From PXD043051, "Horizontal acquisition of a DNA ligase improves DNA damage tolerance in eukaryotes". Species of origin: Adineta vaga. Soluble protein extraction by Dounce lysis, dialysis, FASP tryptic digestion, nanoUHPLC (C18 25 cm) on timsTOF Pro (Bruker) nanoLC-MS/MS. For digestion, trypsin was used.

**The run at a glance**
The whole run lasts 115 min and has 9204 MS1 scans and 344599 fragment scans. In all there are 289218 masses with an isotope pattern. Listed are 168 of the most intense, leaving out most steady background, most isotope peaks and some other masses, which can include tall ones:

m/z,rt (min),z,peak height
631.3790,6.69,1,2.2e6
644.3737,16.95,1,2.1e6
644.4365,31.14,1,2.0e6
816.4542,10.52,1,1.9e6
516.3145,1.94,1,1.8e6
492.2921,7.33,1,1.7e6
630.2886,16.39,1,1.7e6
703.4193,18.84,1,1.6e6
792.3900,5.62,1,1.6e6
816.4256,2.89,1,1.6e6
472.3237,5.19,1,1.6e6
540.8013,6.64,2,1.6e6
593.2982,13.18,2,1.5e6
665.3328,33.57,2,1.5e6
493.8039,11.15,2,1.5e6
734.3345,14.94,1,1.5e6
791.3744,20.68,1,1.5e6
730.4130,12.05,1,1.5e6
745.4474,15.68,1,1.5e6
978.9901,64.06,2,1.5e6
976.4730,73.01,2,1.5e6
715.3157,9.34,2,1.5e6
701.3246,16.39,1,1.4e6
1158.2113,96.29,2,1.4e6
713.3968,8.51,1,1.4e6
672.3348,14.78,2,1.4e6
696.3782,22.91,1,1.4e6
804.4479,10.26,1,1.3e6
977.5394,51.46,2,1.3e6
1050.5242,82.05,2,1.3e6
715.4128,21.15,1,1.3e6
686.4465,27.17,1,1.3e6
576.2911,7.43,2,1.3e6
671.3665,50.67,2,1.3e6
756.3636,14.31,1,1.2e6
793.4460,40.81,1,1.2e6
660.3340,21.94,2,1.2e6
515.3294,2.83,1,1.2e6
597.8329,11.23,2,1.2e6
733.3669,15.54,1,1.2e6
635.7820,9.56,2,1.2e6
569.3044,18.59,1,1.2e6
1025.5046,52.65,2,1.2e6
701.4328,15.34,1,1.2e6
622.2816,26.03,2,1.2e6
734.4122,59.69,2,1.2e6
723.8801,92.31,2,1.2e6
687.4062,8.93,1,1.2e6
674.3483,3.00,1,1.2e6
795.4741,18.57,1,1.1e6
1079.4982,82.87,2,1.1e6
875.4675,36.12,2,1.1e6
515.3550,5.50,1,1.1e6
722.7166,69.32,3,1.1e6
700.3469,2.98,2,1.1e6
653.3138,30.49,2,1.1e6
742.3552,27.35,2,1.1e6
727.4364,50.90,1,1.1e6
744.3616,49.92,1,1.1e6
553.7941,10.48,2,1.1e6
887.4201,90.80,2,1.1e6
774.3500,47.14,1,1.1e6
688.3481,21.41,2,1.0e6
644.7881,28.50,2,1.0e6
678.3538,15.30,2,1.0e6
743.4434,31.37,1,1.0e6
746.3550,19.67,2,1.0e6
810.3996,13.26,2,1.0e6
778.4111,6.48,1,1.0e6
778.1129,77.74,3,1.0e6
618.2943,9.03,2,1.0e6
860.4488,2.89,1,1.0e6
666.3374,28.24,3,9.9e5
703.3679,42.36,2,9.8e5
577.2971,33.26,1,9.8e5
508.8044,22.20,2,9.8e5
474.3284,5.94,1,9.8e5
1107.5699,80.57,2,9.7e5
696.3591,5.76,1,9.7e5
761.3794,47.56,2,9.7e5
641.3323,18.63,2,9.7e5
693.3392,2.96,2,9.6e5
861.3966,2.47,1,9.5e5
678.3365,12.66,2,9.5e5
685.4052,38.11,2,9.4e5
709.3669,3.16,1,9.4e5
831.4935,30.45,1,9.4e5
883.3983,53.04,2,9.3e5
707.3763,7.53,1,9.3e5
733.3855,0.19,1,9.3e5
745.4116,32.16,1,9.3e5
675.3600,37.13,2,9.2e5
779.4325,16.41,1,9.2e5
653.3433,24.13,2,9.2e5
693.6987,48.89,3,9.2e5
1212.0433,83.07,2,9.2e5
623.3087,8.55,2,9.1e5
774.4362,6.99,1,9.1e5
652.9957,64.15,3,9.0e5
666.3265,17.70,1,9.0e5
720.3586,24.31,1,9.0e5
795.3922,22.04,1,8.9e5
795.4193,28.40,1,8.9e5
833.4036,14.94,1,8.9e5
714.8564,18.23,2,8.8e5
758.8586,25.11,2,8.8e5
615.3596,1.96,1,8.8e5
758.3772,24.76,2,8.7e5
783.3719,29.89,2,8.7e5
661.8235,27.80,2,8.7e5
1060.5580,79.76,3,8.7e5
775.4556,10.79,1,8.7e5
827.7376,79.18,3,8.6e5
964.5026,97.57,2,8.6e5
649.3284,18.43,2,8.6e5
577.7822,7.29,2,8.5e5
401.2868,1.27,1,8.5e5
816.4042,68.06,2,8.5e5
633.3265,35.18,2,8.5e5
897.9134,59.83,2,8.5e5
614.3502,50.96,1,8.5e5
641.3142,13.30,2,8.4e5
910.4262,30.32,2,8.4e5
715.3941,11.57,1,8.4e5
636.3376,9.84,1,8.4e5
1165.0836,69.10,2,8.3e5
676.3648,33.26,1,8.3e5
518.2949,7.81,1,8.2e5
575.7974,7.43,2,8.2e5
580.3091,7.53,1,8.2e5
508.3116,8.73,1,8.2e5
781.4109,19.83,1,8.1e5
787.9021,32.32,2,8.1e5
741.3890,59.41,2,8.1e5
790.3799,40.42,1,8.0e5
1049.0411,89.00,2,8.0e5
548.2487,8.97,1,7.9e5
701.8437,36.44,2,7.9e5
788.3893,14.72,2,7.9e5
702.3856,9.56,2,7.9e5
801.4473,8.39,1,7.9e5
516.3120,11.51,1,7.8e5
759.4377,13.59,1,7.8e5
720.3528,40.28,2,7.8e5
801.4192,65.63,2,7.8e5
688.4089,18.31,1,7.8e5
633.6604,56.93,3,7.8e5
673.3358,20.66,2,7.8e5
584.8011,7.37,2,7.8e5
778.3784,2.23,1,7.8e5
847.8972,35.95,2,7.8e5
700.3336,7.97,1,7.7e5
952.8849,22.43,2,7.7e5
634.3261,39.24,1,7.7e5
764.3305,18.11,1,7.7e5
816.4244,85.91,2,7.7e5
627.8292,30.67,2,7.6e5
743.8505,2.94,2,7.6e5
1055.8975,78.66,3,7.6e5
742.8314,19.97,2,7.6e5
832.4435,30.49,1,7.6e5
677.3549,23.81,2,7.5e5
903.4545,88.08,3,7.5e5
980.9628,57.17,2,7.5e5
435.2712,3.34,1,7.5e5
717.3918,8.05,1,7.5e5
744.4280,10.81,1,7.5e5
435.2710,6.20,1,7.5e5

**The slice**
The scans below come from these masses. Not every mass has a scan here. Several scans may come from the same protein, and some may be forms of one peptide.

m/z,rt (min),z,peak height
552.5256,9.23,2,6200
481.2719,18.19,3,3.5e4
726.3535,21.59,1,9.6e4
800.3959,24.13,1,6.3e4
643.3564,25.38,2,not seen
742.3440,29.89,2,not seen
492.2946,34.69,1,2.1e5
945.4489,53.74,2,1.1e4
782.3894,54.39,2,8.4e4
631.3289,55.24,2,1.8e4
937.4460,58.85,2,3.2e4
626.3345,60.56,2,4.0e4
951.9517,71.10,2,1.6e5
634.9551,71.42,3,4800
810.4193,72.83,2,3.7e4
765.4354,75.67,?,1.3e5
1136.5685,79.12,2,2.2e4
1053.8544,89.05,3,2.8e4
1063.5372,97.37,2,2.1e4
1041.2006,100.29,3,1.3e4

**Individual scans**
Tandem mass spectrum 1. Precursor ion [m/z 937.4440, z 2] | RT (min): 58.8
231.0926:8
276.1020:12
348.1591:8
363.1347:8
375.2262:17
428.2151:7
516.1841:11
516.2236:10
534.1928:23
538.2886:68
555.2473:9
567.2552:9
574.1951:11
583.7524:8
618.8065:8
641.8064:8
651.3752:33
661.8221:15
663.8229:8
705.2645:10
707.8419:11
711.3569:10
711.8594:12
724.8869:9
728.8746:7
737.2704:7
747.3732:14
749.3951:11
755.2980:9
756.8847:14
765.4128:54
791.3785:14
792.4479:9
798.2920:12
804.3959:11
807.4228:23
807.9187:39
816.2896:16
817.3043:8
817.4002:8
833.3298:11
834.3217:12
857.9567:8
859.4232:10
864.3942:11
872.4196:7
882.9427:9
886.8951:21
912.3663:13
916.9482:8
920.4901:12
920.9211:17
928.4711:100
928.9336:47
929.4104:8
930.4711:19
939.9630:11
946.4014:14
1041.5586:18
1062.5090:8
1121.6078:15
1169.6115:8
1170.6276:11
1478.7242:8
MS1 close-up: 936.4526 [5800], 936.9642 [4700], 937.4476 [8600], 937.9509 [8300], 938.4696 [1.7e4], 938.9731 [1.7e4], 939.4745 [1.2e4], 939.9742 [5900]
Best candidate: SGMSGNGNQIYNLYN[Deamidated]LK
Match confidence: likely
Protein: BNR repeat-containing family member (JYZ213_LOCUS12554, A0A819SHB1, Adineta steineri), if the peptide is right
Peak identities: 276.1020 [b3], 363.1347 [b4], 375.2262 [y3], 516.1841 [b6-H2O], 534.1928 [b6], 538.2886 [y4], 574.1951 [b7-NH3], 651.3752 [y5], 705.2645 [b8], 765.4128 [y6], 791.3785 [y14-NH3^2], 816.2896 [b9-NH3], 833.3298 [b9], 928.4711 [y7], 928.9336 [prec-NH3^2], 946.4014 [b10], 1041.5586 [y8], 1169.6115 [y9]

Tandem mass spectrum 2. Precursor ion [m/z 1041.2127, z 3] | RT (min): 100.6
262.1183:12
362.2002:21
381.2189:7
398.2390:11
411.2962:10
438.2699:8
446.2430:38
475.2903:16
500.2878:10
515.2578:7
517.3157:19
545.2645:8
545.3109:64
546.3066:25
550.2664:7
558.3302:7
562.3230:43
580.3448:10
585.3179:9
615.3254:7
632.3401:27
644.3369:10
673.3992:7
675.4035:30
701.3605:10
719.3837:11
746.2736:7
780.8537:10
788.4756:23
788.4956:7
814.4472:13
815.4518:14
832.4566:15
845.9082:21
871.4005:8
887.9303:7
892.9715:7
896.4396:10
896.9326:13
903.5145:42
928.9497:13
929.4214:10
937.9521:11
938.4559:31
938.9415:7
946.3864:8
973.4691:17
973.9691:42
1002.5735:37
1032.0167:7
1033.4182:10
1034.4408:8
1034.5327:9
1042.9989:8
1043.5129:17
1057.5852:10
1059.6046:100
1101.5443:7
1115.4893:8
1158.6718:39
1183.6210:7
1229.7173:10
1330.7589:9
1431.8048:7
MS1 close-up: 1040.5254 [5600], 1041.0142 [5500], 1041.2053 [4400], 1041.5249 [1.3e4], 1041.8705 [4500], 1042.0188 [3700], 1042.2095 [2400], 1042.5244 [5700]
Best candidate: LFNAVSSLNC[Carbamidomethyl]TLRDITTGVGVDILSLGGTK
Match confidence: very likely
Protein: Aromatic amino acid beta-eliminating lyase/threonine aldolase domain-containing protein (EDS130_LOCUS14972, A0A814GXL8, Adineta ricciae)
Peak identities: 262.1183 [internal FN], 362.2002 [y4], 446.2430 [b4], 475.2903 [y5], 517.3157 [a5], 545.3109 [b5], 562.3230 [y6], 615.3254 [b6-NH3], 632.3401 [b6], 675.4035 [y7], 701.3605 [b7-H2O], 719.3837 [b7], 788.4956 [y8], 814.4472 [b8-H2O], 832.4566 [b8], 903.5145 [y9], 973.9691 [b18-NH3^2], 1002.5735 [y10], 1032.0167 [b19^2], 1059.6046 [y11], 1101.5443 [b21-NH3^2], 1158.6718 [y12]

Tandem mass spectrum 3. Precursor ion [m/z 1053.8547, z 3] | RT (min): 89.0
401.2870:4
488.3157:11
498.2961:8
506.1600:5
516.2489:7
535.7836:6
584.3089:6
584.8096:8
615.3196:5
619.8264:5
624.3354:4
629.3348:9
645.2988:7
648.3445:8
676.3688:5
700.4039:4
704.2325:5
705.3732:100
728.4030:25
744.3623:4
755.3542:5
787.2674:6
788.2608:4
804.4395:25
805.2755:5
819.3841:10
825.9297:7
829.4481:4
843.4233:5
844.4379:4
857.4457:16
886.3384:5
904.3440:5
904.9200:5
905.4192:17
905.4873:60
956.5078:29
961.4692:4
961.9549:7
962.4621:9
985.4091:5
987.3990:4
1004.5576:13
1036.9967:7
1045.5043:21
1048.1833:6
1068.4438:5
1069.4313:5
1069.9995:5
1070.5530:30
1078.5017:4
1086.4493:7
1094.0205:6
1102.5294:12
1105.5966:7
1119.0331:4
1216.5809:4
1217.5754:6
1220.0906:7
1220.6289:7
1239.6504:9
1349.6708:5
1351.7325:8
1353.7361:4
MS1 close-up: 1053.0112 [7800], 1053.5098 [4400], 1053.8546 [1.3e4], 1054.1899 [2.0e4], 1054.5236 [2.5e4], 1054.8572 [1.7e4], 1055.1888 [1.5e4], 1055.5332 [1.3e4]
Best candidate: LVGLDMVEVNPAIGNHC[Trioxidation]EDTVTVGC[Carbamidomethyl]SLIR
Match confidence: very likely
Protein: Arginase (EDS130_LOCUS4067, A0A813RPB3, Adineta ricciae)
Peak identities: 401.2870 [y3], 488.3157 [y4], 498.2961 [b5], 629.3348 [b6], 648.3445 [y5], 700.4039 [a7], 705.3732 [y6], 728.4030 [b7], 804.4395 [y7], 829.4481 [a8], 857.4457 [b8], 905.4873 [y8], 956.5078 [b9], 1004.5576 [y9], 1048.1833 [prec-NH3^3], 1070.5530 [b10], 1078.5017 [b20^2], 1105.5966 [y10], 1119.0331 [b21-H2O^2], 1216.5809 [y22^2], 1220.6289 [y11], 1349.6708 [y12], 1351.7325 [b13]

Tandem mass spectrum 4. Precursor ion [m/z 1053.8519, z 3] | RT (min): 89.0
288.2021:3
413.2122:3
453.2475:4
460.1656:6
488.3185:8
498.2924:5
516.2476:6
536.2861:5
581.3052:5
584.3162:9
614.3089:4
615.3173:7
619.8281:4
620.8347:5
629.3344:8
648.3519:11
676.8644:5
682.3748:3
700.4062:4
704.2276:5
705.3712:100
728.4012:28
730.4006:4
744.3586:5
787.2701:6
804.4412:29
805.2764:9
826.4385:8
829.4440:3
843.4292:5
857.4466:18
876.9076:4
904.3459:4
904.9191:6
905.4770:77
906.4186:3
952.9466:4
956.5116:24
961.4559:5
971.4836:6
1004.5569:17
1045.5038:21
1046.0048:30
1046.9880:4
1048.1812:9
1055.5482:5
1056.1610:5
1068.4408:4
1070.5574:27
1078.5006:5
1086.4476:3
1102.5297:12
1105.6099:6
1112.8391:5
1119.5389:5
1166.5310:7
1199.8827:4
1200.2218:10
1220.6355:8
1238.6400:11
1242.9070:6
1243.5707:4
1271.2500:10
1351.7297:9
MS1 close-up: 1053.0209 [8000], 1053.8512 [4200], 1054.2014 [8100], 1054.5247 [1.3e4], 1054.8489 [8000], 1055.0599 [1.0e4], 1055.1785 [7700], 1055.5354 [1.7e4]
Same precursor as scan 3 and at about the same time. Shared peaks include that scan's y4, y5, y6, y7, y8, y9, y10 and y11.
Best candidate: LVGLDMVEVNPAIGNHC[Trioxidation]EDTVTVGC[Carbamidomethyl]SLIR
Match confidence: likely
Protein: Arginase (EDS130_LOCUS4067, A0A813RPB3, Adineta ricciae), if the peptide is right
Peak identities: 288.2021 [y2], 453.2475 [y8^2], 488.3185 [y4], 498.2924 [b5], 629.3344 [b6], 648.3519 [y5], 700.4062 [a7], 705.3712 [y6], 728.4012 [b7], 804.4412 [y7], 829.4440 [a8], 857.4466 [b8], 905.4770 [y8], 956.5116 [b9], 961.4559 [y17^2], 1004.5569 [y9], 1048.1812 [prec-NH3^3], 1070.5574 [b10], 1078.5006 [b20^2], 1105.6099 [y10], 1220.6355 [y11], 1238.6400 [b12], 1351.7297 [b13]

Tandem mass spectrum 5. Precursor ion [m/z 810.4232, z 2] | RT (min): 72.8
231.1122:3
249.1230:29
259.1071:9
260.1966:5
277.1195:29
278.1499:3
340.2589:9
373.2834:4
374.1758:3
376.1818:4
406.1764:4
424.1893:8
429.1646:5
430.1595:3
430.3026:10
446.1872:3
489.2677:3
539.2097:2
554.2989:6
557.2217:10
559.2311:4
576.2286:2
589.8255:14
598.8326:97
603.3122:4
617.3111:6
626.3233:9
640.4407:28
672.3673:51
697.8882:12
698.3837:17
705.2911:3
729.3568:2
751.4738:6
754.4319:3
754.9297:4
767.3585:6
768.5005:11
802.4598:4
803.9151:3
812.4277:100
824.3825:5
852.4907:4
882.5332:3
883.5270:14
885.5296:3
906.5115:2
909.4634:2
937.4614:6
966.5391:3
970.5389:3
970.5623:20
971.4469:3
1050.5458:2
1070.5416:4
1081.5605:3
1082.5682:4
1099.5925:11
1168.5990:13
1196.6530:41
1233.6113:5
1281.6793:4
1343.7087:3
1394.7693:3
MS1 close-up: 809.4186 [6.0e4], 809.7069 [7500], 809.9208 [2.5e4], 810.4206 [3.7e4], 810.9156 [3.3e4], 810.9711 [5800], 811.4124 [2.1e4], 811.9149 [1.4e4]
Best candidate: not identified

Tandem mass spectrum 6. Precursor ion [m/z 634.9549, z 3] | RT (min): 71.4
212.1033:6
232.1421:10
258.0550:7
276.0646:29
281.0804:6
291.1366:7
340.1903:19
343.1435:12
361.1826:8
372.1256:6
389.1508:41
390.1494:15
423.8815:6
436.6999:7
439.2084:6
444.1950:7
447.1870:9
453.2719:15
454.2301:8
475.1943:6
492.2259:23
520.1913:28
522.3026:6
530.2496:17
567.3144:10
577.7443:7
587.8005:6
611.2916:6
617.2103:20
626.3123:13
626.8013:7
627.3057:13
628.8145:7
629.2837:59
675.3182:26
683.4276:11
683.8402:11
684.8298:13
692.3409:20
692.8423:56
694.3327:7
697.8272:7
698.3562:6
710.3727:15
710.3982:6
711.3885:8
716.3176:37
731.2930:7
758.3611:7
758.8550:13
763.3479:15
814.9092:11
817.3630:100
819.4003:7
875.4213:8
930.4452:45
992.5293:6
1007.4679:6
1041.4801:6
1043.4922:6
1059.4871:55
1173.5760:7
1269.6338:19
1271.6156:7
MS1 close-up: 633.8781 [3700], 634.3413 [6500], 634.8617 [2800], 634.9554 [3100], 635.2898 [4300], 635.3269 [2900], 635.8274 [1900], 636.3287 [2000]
Best candidate: none found

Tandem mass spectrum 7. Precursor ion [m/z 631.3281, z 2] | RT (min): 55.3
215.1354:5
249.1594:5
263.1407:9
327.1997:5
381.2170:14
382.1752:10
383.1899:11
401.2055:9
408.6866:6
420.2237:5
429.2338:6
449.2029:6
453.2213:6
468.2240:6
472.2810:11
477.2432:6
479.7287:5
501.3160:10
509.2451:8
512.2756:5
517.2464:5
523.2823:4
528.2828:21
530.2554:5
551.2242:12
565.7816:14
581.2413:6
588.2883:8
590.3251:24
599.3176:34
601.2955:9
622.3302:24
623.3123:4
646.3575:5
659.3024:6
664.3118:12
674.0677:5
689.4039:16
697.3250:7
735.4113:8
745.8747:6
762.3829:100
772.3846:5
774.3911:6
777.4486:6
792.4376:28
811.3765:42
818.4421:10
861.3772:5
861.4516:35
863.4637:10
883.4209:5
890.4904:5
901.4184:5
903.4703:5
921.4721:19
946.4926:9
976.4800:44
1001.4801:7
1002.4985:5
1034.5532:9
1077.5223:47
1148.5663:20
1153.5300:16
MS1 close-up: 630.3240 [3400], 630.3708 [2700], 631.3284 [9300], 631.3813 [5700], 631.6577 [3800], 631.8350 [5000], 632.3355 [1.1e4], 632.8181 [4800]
Best candidate: LATDVYAFYAK
Match confidence: near certain
Protein: Metallo-beta-lactamase domain-containing protein (IZO911_LOCUS44412, A0A815SL56, Adineta steineri)
Peak identities: 263.1407 [internal VY], 381.2170 [y3], 382.1752 [internal YAF], 383.1899 [b4-H2O], 401.2055 [b4], 449.2029 [internal DVYA], 528.2828 [y4], 565.7816 [y10-H2O^2], 599.3176 [y5], 762.3829 [y6], 861.4516 [y7], 976.4800 [y8], 1077.5223 [y9], 1148.5663 [y10]

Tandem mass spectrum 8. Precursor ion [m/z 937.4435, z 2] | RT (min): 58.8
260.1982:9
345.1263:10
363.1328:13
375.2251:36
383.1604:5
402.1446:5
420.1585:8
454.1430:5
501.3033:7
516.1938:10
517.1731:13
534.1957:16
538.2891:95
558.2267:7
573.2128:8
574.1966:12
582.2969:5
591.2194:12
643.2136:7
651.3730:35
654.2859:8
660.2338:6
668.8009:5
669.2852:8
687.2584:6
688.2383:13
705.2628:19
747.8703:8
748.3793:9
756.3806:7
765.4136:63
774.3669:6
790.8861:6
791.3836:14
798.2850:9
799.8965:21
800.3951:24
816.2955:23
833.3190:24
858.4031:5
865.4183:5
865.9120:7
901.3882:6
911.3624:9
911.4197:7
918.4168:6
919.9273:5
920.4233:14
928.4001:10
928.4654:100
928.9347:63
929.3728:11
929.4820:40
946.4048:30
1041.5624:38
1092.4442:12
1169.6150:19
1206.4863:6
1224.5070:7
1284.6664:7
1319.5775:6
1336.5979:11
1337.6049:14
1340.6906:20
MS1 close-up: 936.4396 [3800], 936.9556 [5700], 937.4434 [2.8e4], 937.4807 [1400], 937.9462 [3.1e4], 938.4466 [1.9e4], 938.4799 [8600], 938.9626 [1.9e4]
Best candidate: SGMSGNGNQIYNLYN[Deamidated]LK
Match confidence: near certain
Protein: BNR repeat-containing family member (JYZ213_LOCUS12554, A0A819SHB1, Adineta steineri)
Peak identities: 260.1982 [y2], 345.1263 [b4-H2O], 363.1328 [b4], 375.2251 [y3], 402.1446 [b5-H2O], 420.1585 [b5], 516.1938 [b6-H2O], 517.1731 [b6-NH3], 534.1957 [b6], 538.2891 [y4], 573.2128 [b7-H2O], 574.1966 [b7-NH3], 591.2194 [b7], 651.3730 [y5], 687.2584 [b8-H2O], 688.2383 [b8-NH3], 705.2628 [b8], 747.8703 [y13-NH3^2], 748.3793 [y6-NH3], 756.3806 [y13^2], 765.4136 [y6], 790.8861 [y14-H2O^2], 791.3836 [y14-NH3^2], 799.8965 [y14^2], 800.3951 [y14^2 iso1], 816.2955 [b9-NH3], 833.3190 [b9], 865.4183 [y15^2], 918.4168 [a10], 928.4001 [b10-H2O], 928.9347 [prec-NH3^2], 929.3728 [b10-NH3], 946.4048 [b10], 1041.5624 [y8], 1092.4442 [b11-NH3], 1169.6150 [y9], 1206.4863 [b12-NH3], 1319.5775 [b13-NH3], 1336.5979 [b13], 1337.6049 [b13 iso1], 1340.6906 [y11]

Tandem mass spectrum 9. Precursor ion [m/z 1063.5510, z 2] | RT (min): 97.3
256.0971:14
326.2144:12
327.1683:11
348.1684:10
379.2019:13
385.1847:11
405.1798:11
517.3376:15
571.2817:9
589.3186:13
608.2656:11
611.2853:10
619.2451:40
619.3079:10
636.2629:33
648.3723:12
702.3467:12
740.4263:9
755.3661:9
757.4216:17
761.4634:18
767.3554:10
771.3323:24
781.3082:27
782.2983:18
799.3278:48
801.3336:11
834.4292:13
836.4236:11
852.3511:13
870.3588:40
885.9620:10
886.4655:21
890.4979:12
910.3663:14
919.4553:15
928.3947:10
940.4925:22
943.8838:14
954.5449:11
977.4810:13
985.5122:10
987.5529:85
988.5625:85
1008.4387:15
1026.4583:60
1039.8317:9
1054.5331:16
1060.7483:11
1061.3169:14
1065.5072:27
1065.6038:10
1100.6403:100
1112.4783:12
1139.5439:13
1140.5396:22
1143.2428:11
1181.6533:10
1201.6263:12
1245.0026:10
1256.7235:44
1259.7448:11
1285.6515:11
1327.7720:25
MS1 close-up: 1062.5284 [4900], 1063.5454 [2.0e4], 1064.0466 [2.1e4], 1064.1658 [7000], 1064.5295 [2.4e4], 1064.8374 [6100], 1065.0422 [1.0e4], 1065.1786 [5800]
Best candidate: TFASDNYAGVLPEIMSALVK
Match confidence: very likely
Protein: Aromatic amino acid beta-eliminating lyase/threonine aldolase domain-containing protein (EDS130_LOCUS14972, A0A814GXL8, Adineta ricciae)
Peak identities: 517.3376 [y5], 608.2656 [a6], 619.2451 [b6-NH3], 636.2629 [b6], 648.3723 [y6], 761.4634 [y7], 771.3323 [a7], 781.3082 [b7-H2O], 782.2983 [b7-NH3], 799.3278 [b7], 852.3511 [b8-H2O], 870.3588 [b8], 890.4979 [y8], 910.3663 [b9-NH3], 987.5529 [y9], 988.5625 [y9 iso1], 1008.4387 [b10-H2O], 1026.4583 [b10], 1054.5331 [prec-H2O^2], 1100.6403 [y10], 1139.5439 [b11], 1256.7235 [y12], 1327.7720 [y13]

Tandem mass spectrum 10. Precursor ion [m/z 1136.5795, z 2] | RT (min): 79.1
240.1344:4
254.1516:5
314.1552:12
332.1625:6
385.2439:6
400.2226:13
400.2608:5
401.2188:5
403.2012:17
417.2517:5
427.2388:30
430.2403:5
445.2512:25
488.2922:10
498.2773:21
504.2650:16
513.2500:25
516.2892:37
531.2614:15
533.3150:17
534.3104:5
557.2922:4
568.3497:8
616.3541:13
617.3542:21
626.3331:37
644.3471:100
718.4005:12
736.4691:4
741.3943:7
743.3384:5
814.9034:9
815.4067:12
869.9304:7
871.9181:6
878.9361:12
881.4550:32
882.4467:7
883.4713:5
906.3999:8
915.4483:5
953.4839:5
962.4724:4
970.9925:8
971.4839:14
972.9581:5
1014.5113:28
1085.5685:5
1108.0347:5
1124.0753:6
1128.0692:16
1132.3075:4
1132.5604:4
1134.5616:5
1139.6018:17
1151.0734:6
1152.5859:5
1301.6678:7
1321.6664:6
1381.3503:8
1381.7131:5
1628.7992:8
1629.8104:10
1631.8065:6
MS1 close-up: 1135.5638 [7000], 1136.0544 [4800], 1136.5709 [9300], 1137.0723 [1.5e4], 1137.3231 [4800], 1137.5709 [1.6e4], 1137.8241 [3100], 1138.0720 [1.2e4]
Best candidate: MISIAQPTEYGTVYTLDELK
Match confidence: very likely
Protein: Aromatic amino acid beta-eliminating lyase/threonine aldolase domain-containing protein (EDS130_LOCUS14972, A0A814GXL8, Adineta ricciae)
Peak identities: 314.1552 [b3-H2O], 332.1625 [b3], 385.2439 [internal ISIA], 417.2517 [a4], 427.2388 [b4-H2O], 445.2512 [b4], 488.2922 [a5], 498.2773 [b5-H2O], 504.2650 [y4], 516.2892 [b5], 617.3542 [y5], 626.3331 [b6-H2O], 644.3471 [b6], 718.4005 [y6], 741.3943 [b7], 814.9034 [y14^2], 815.4067 [y14^2 iso1], 869.9304 [y15-H2O^2], 878.9361 [y15^2], 881.4550 [y7], 953.4839 [b9-H2O], 962.4724 [y17-NH3^2], 970.9925 [y17^2], 971.4839 [b9], 1014.5113 [y18^2], 1128.0692 [prec-NH3^2], 1134.5616 [b10], 1301.6678 [y11], 1628.7992 [y14], 1629.8104 [y14 iso1]

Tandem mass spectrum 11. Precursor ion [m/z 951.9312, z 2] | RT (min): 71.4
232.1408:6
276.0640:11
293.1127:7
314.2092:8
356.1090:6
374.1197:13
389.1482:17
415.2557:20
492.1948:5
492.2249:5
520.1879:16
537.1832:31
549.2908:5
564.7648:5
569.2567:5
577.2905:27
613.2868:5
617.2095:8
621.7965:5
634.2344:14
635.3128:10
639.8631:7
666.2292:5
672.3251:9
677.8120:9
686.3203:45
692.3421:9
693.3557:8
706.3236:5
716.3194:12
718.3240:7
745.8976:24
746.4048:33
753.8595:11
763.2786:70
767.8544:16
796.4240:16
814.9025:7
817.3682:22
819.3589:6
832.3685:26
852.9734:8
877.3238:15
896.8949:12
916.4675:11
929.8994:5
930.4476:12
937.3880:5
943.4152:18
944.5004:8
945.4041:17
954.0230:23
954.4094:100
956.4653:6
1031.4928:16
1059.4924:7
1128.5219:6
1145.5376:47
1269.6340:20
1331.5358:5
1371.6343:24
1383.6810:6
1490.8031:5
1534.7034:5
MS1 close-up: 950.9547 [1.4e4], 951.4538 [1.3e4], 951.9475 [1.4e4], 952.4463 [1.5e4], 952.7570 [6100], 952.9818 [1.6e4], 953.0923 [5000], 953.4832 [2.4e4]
Best candidate: not identified

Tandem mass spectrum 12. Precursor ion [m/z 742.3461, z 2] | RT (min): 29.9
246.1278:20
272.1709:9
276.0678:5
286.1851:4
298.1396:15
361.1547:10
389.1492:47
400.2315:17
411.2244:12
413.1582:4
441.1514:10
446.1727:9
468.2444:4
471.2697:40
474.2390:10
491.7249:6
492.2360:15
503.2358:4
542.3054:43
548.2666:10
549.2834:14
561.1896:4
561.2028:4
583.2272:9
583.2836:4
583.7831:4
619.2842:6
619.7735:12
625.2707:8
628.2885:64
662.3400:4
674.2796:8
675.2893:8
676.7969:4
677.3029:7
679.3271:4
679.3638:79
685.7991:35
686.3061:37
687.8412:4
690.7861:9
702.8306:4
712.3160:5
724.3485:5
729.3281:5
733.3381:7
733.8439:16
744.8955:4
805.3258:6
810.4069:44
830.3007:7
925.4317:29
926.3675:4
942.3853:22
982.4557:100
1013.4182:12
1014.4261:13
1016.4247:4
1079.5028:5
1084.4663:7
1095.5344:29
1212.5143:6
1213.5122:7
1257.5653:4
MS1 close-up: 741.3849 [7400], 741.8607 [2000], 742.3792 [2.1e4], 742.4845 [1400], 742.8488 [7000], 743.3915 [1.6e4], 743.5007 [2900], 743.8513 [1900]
Best candidate: LDC[Carbamidomethyl]LGDMHAAQPR
Match confidence: near certain
Protein: Aromatic amino acid beta-eliminating lyase/threonine aldolase domain-containing protein (EDS130_LOCUS14972, A0A814GXL8, Adineta ricciae)
Peak identities: 272.1709 [y2], 361.1547 [a3], 389.1492 [b3], 400.2315 [y3], 446.1727 [internal DC[Carbamidomethyl]LG], 471.2697 [y4], 491.7249 [y9^2], 542.3054 [y5], 548.2666 [y10^2], 619.2842 [y11-H2O^2], 619.7735 [y11-NH3^2], 628.2885 [y11^2], 662.3400 [y6-NH3], 674.2796 [b6], 676.7969 [y12-H2O^2], 677.3029 [y12-H2O^2 iso1], 679.3638 [y6], 685.7991 [y12^2], 686.3061 [y12^2 iso1], 733.3381 [prec-H2O^2], 805.3258 [b7], 810.4069 [y7], 925.4317 [y8], 942.3853 [b8], 982.4557 [y9], 1013.4182 [b9], 1014.4261 [b9 iso1], 1084.4663 [b10], 1095.5344 [y10], 1212.5143 [b11], 1213.5122 [b11 iso1]

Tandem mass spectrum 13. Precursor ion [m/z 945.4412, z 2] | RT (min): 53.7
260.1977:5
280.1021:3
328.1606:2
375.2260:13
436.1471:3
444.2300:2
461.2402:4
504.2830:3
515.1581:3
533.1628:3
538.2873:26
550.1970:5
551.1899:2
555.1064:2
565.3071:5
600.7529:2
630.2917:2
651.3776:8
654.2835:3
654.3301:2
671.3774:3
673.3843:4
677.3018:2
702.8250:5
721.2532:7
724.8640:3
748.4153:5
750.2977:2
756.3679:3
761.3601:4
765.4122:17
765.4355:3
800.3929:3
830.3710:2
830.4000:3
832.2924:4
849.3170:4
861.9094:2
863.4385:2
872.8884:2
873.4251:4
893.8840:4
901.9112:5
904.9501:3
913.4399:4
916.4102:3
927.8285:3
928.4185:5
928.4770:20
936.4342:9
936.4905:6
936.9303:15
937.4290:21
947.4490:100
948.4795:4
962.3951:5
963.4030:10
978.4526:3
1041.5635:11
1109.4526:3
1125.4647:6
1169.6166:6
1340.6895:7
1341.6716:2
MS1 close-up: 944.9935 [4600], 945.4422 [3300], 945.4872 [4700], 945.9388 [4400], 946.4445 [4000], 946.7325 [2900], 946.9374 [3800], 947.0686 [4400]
Against scan 8, this peptide measures about 16.00 Da heavier. Shared peaks include scan 8's y3, y4, y5, y6, y8, y9, y11 and y13^2. Moved by the same mass: that scan's b5 to 436.1471, b6 to 550.1970, b8 to 721.2532, b9 to 849.3170, b10 to 962.3951.
Best candidate: SGM[Oxidation]SGNGNQIYNLYN[Deamidated]LK
Match confidence: near certain
Protein: BNR repeat-containing family member (JYZ213_LOCUS12554, A0A819SHB1, Adineta steineri)
Peak identities: 260.1977 [y2], 375.2260 [y3], 436.1471 [b5], 504.2830 [internal IYNL], 533.1628 [b6-NH3], 538.2873 [y4], 550.1970 [b6], 651.3776 [y5], 721.2532 [b8], 756.3679 [y13^2], 765.4122 [y6], 832.2924 [b9-NH3], 849.3170 [b9], 873.4251 [y15^2], 901.9112 [y16^2], 913.4399 [prec-CH4SO^2], 928.4770 [y7], 936.4342 [prec-H2O^2], 936.9303 [prec-NH3^2], 937.4290 [prec-NH3^2 iso1], 962.3951 [b10], 1041.5635 [y8], 1125.4647 [b11], 1169.6166 [y9], 1340.6895 [y11]

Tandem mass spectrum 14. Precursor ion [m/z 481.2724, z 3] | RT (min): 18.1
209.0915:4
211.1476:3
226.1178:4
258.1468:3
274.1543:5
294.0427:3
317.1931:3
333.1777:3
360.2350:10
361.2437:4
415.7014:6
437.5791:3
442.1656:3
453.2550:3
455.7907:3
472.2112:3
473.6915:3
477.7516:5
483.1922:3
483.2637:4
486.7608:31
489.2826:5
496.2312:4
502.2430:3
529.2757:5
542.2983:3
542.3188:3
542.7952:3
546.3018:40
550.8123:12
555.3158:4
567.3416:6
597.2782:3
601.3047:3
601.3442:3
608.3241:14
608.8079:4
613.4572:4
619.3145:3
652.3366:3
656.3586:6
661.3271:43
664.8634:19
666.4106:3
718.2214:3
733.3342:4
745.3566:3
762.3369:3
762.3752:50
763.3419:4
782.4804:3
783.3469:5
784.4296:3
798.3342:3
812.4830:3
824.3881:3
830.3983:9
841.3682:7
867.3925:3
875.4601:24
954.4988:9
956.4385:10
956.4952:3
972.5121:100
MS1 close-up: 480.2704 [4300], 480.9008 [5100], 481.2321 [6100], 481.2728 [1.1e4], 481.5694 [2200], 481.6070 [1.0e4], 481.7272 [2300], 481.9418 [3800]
Best candidate: LLDKPLTDGEGKR
Match confidence: near certain
Protein: BNR repeat-containing family member (JYZ213_LOCUS12554, A0A819SHB1, Adineta steineri)
Peak identities: 360.2350 [y3], 477.7516 [y9-H2O^2], 486.7608 [y9^2], 489.2826 [y4], 529.2757 [y5-NH3], 542.2983 [y10-NH3^2], 542.7952 [y10-NH3^2 iso1], 546.3018 [y5], 550.8123 [y10^2], 608.3241 [y11^2], 661.3271 [y6], 664.8634 [y12^2], 745.3566 [y7-NH3], 762.3752 [y7], 875.4601 [y8], 954.4988 [y9-H2O], 972.5121 [y9]

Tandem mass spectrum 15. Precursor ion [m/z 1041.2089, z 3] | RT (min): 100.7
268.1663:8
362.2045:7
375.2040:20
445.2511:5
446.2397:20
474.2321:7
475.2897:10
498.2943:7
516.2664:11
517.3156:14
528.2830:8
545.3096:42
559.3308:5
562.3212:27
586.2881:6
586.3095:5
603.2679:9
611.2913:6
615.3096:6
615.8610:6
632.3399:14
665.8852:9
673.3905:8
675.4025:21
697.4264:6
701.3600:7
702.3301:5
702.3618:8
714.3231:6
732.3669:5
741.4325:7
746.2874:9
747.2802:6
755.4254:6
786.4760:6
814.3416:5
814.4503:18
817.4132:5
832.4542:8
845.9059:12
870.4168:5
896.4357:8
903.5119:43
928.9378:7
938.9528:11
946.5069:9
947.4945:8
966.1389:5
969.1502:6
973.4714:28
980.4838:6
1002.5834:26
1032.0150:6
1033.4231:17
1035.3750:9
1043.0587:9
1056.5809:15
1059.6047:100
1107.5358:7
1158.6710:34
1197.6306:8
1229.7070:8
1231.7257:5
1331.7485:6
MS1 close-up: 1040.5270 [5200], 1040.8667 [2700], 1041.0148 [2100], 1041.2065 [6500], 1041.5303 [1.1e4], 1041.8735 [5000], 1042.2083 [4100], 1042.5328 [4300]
The same precursor as scan 2 and at about the same time. Shared peaks include that scan's y4, y5, y6, y7, y9, y10, y11 and y12.
Best candidate: LFNAVSSLNC[Carbamidomethyl]TLRDITTGVGVDILSLGGTK
Match confidence: very likely
Protein: Aromatic amino acid beta-eliminating lyase/threonine aldolase domain-containing protein (EDS130_LOCUS14972, A0A814GXL8, Adineta ricciae)
Peak identities: 362.2045 [y4], 375.2040 [b3], 446.2397 [b4], 475.2897 [y5], 517.3156 [a5], 528.2830 [b5-NH3], 545.3096 [b5], 562.3212 [y6], 615.3096 [b6-NH3], 632.3399 [b6], 675.4025 [y7], 701.3600 [b7-H2O], 814.4503 [b8-H2O], 832.4542 [b8], 903.5119 [y9], 946.5069 [b9], 1002.5834 [y10], 1059.6047 [y11], 1158.6710 [y12]

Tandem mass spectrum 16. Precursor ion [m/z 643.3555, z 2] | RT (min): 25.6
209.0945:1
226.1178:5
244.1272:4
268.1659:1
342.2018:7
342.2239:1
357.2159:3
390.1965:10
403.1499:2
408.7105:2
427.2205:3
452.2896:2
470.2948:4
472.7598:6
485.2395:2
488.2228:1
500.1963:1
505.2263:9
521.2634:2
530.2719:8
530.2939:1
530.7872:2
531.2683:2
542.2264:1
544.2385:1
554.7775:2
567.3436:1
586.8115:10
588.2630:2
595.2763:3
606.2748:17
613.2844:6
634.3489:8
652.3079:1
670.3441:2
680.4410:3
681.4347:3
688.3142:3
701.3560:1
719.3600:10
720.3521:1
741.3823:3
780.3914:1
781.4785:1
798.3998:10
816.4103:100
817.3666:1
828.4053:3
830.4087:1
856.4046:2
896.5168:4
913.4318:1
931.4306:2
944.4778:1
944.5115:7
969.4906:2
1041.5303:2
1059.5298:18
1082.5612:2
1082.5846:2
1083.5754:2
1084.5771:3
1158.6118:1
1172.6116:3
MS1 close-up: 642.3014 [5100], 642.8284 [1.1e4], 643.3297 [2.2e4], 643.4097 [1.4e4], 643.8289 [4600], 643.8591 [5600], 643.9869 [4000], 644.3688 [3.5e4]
Relative to scan 14, the neutral mass is about 156.10 Da lighter. Moved by the same mass: scan 14's y5 to 390.1965 (y4 here), y6 to 505.2263 (y5 here), y7 to 606.2748 (y6 here), y8 to 719.3600 (y7 here), y9 to 816.4103 (y8 here).
Best candidate: LLDKPLTDGEGK
Match confidence: near certain
Protein: BNR repeat-containing family member (JYZ213_LOCUS12554, A0A819SHB1, Adineta steineri)
Peak identities: 244.1272 [internal DK], 342.2018 [b3], 357.2159 [internal LDK], 390.1965 [y4], 408.7105 [y8^2], 427.2205 [internal PLTD], 452.2896 [b4-H2O], 470.2948 [b4], 472.7598 [y9^2], 505.2263 [y5], 521.2634 [y10-H2O^2], 530.2719 [y10^2], 567.3436 [b5], 586.8115 [y11^2], 588.2630 [y6-H2O], 606.2748 [y6], 613.2844 [internal PLTDGE], 634.3489 [prec-H2O^2], 680.4410 [b6], 701.3560 [y7-H2O], 719.3600 [y7], 781.4785 [b7], 798.3998 [y8-H2O], 816.4103 [y8], 896.5168 [b8], 944.5115 [y9], 1041.5303 [y10-H2O], 1059.5298 [y10], 1082.5612 [b10], 1172.6116 [y11]

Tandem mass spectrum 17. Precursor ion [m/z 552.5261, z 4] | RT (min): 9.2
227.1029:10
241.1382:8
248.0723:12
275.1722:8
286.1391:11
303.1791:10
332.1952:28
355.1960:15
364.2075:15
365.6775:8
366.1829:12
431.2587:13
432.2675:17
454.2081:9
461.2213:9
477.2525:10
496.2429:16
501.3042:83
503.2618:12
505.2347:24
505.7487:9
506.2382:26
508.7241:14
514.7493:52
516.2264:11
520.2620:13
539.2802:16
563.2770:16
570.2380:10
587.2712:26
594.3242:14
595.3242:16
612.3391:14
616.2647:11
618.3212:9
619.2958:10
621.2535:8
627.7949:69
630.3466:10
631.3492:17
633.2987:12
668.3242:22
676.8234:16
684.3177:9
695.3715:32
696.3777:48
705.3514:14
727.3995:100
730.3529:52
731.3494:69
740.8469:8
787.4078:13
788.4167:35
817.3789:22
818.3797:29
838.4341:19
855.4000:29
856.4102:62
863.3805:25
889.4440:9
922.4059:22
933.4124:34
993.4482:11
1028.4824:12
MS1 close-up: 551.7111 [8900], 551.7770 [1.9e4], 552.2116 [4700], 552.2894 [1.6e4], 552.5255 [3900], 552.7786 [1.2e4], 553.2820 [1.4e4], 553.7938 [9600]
Best candidate: no peptide assigned
A peptide near this m/z would explain some peaks: SC[Carbamidomethyl]C[Carbamidomethyl]TYVGAGK, charge 2, m/z 551.74; its peaks: 248.0723 [b2], 275.1722 [y3], 332.1952 [y4], 431.2587 [y5], 594.3242 [y6], 695.3715 [y7], 855.4000 [y8]

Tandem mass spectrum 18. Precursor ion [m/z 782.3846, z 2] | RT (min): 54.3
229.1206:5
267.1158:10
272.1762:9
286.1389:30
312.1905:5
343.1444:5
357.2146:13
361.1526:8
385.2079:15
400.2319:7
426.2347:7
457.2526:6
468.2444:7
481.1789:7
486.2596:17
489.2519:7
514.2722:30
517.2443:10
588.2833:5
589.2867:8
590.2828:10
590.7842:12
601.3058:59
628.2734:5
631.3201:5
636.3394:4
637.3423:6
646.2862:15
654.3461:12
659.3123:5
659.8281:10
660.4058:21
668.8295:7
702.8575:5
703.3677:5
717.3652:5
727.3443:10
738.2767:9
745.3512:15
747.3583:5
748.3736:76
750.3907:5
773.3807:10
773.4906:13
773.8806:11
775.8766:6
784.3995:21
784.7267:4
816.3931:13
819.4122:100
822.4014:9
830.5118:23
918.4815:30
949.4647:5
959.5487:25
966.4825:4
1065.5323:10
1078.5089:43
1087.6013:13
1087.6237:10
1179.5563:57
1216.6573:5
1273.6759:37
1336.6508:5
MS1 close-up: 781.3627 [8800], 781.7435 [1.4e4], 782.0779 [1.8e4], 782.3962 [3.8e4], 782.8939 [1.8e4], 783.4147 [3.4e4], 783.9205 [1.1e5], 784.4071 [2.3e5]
Best candidate: DIGVTC[Carbamidomethyl]VAFSGGQPR
Match confidence: near certain
Protein: Arginase (EDS130_LOCUS4067, A0A813RPB3, Adineta ricciae)
Peak identities: 229.1206 [b2], 272.1762 [y2], 286.1389 [b3], 343.1444 [internal VTC[Carbamidomethyl]-H2O], 357.2146 [a4], 361.1526 [internal VTC[Carbamidomethyl]], 385.2079 [b4], 400.2319 [y3], 457.2526 [y4], 468.2444 [b5-H2O], 486.2596 [b5], 514.2722 [y5], 590.2828 [y11^2], 590.7842 [y11^2 iso1], 601.3058 [y6], 628.2734 [b6-H2O], 646.2862 [b6], 717.3652 [a7], 727.3443 [b7-H2O], 745.3512 [b7], 748.3736 [y7], 773.3807 [prec-H2O^2], 773.8806 [prec-H2O^2 iso1], 816.3931 [b8], 819.4122 [y8], 918.4815 [y9], 1078.5089 [y10], 1179.5563 [y11]

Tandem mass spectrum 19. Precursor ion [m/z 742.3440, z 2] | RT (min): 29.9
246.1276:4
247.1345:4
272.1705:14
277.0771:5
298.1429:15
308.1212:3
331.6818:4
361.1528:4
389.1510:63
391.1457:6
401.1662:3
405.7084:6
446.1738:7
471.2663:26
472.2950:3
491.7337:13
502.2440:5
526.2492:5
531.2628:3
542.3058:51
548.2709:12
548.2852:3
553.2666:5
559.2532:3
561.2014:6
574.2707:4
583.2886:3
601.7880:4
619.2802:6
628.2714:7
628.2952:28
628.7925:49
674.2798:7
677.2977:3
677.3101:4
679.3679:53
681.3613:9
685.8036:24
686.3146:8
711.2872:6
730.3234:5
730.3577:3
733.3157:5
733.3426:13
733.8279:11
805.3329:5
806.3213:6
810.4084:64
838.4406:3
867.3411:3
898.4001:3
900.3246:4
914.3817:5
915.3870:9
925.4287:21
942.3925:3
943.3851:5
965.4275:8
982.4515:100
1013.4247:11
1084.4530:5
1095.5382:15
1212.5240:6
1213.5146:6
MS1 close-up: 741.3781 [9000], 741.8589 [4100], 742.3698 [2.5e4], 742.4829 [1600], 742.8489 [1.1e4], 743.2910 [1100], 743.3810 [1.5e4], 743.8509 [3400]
Same precursor as scan 12 and at about the same time. Shared peaks include that scan's y7, y8, y9, y9^2, y10, y10^2, y11^2 and y12^2.
Best candidate: LDC[Carbamidomethyl]LGDMHAAQPR
Match confidence: near certain
Protein: Aromatic amino acid beta-eliminating lyase/threonine aldolase domain-containing protein (EDS130_LOCUS14972, A0A814GXL8, Adineta ricciae)
Peak identities: 272.1705 [y2], 361.1528 [a3], 389.1510 [b3], 405.7084 [y7^2], 446.1738 [internal DC[Carbamidomethyl]LG], 471.2663 [y4], 491.7337 [y9^2], 531.2628 [a5], 542.3058 [y5], 548.2709 [y10^2], 559.2532 [b5], 619.2802 [y11-H2O^2], 628.2952 [y11^2], 674.2798 [b6], 677.2977 [y12-NH3^2], 679.3679 [y6], 685.8036 [y12^2], 733.3426 [prec-H2O^2], 733.8279 [prec-NH3^2], 805.3329 [b7], 810.4084 [y7], 925.4287 [y8], 942.3925 [b8], 965.4275 [y9-NH3], 982.4515 [y9], 1013.4247 [b9], 1084.4530 [b10], 1095.5382 [y10], 1212.5240 [b11]

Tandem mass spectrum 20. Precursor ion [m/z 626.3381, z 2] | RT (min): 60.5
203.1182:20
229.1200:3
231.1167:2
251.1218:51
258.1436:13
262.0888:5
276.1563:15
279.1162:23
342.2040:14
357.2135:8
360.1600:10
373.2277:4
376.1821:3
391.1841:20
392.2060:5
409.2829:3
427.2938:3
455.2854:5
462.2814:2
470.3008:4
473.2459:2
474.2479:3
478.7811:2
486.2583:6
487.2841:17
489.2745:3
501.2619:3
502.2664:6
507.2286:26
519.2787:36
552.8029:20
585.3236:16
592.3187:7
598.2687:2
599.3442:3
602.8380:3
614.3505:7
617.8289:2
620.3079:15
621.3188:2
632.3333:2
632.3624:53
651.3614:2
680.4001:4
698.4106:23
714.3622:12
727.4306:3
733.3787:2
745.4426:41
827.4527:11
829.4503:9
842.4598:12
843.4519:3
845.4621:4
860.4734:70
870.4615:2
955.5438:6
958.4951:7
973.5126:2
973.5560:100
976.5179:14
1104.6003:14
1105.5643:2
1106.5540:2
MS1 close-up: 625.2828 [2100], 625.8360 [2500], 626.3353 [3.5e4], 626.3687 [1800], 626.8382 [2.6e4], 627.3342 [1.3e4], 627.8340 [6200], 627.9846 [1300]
Best candidate: FMLDILKDEK
Match confidence: near certain
Protein: NAD(P)-binding domain-containing protein (XAT740_LOCUS29623, A0A815EQI1, Adineta ricciae)
Peak identities: 229.1200 [internal LD], 251.1218 [a2], 258.1436 [y2-H2O], 276.1563 [y2], 279.1162 [b2], 342.2040 [internal LDI], 357.2135 [internal LKD], 360.1600 [internal MLD], 373.2277 [y6^2], 391.1841 [y3], 392.2060 [b3], 455.2854 [internal LDIL], 470.3008 [internal DILK], 473.2459 [internal MLDI], 486.2583 [internal LKDE], 487.2841 [y8^2], 507.2286 [b4], 519.2787 [y4], 552.8029 [y9^2], 592.3187 [a5], 614.3505 [y5-H2O], 617.8289 [prec-NH3^2], 620.3079 [b5], 632.3624 [y5], 727.4306 [y6-H2O], 745.4426 [y6], 842.4598 [y7-H2O], 843.4519 [y7-NH3], 860.4734 [y7], 955.5438 [y8-H2O], 973.5560 [y8], 976.5179 [b8], 1104.6003 [y9], 1105.5643 [b9]

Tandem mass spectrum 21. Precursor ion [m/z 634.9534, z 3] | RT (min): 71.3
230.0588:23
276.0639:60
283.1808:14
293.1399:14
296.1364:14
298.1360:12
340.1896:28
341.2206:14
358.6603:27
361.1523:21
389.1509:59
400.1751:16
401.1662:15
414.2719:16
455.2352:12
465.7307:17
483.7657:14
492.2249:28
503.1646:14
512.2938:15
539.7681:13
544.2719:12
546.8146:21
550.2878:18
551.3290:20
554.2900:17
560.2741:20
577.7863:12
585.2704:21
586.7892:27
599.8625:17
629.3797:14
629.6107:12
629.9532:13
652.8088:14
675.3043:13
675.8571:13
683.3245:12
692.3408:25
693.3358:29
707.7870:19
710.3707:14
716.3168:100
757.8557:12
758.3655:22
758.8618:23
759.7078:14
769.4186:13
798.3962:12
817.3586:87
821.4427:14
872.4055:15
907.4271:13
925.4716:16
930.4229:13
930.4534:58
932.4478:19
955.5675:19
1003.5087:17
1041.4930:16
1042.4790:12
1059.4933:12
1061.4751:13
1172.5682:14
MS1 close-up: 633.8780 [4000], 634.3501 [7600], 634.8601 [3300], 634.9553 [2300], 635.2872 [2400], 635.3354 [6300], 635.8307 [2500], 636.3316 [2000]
Best candidate: no reliable match

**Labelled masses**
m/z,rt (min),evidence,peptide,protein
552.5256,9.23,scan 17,unknown,-
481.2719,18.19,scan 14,LLDKPLTDGEGKR,BNR repeat-containing family member (A0A819SHB1)
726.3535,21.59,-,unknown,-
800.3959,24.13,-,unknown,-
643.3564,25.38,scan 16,LLDKPLTDGEGK,BNR repeat-containing family member (A0A819SHB1)
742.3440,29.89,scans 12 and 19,LDC[Carbamidomethyl]LGDMHAAQPR,Aromatic amino acid beta-eliminating lyase/threonine aldolase domain-containing protein (A0A814GXL8)
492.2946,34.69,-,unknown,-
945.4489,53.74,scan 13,SGM[Oxidation]SGNGNQIYNLYN[Deamidated]LK,BNR repeat-containing family member (A0A819SHB1)
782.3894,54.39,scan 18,DIGVTC[Carbamidomethyl]VAFSGGQPR,Arginase (A0A813RPB3)
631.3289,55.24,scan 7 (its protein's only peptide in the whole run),LATDVYAFYAK,Metallo-beta-lactamase domain-containing protein (A0A815SL56) (rests on one peptide)
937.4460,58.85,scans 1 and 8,SGMSGNGNQIYNLYN[Deamidated]LK,BNR repeat-containing family member (A0A819SHB1)
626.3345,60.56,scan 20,FMLDILKDEK,NAD(P)-binding domain-containing protein (A0A815EQI1)
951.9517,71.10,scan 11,unknown,-
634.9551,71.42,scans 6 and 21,unknown,-
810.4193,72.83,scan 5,unknown,-
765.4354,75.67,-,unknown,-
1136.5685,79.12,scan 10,MISIAQPTEYGTVYTLDELK,Aromatic amino acid beta-eliminating lyase/threonine aldolase domain-containing protein (A0A814GXL8)
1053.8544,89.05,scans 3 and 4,LVGLDMVEVNPAIGNHC[Trioxidation]EDTVTVGC[Carbamidomethyl]SLIR,Arginase (A0A813RPB3)
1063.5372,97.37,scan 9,TFASDNYAGVLPEIMSALVK,Aromatic amino acid beta-eliminating lyase/threonine aldolase domain-containing protein (A0A814GXL8)
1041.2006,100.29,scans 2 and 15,LFNAVSSLNC[Carbamidomethyl]TLRDITTGVGVDILSLGGTK,Aromatic amino acid beta-eliminating lyase/threonine aldolase domain-containing protein (A0A814GXL8)

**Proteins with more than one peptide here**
- Scans 2, 9, 10, 12, 15 and 19: 4 peptides of Aromatic amino acid beta-eliminating lyase/threonine aldolase domain-containing protein (EDS130_LOCUS14972, A0A814GXL8, Adineta ricciae). These scans cover residues 7-26, 133-165 and 185-214 of its 365 residues.
- Scans 3 and 18: 2 peptides of Arginase (EDS130_LOCUS4067, A0A813RPB3, Adineta ricciae). These scans cover residues 16-30 and 287-315 of its 323 residues. Scan 4 may belong here too.
- Scans 8, 13, 14 and 16: 3 peptides of BNR repeat-containing family member (JYZ213_LOCUS12554, A0A819SHB1, Adineta steineri). These scans cover residues 164-180 and 187-199 of its 450 residues. Scan 1 may belong here too.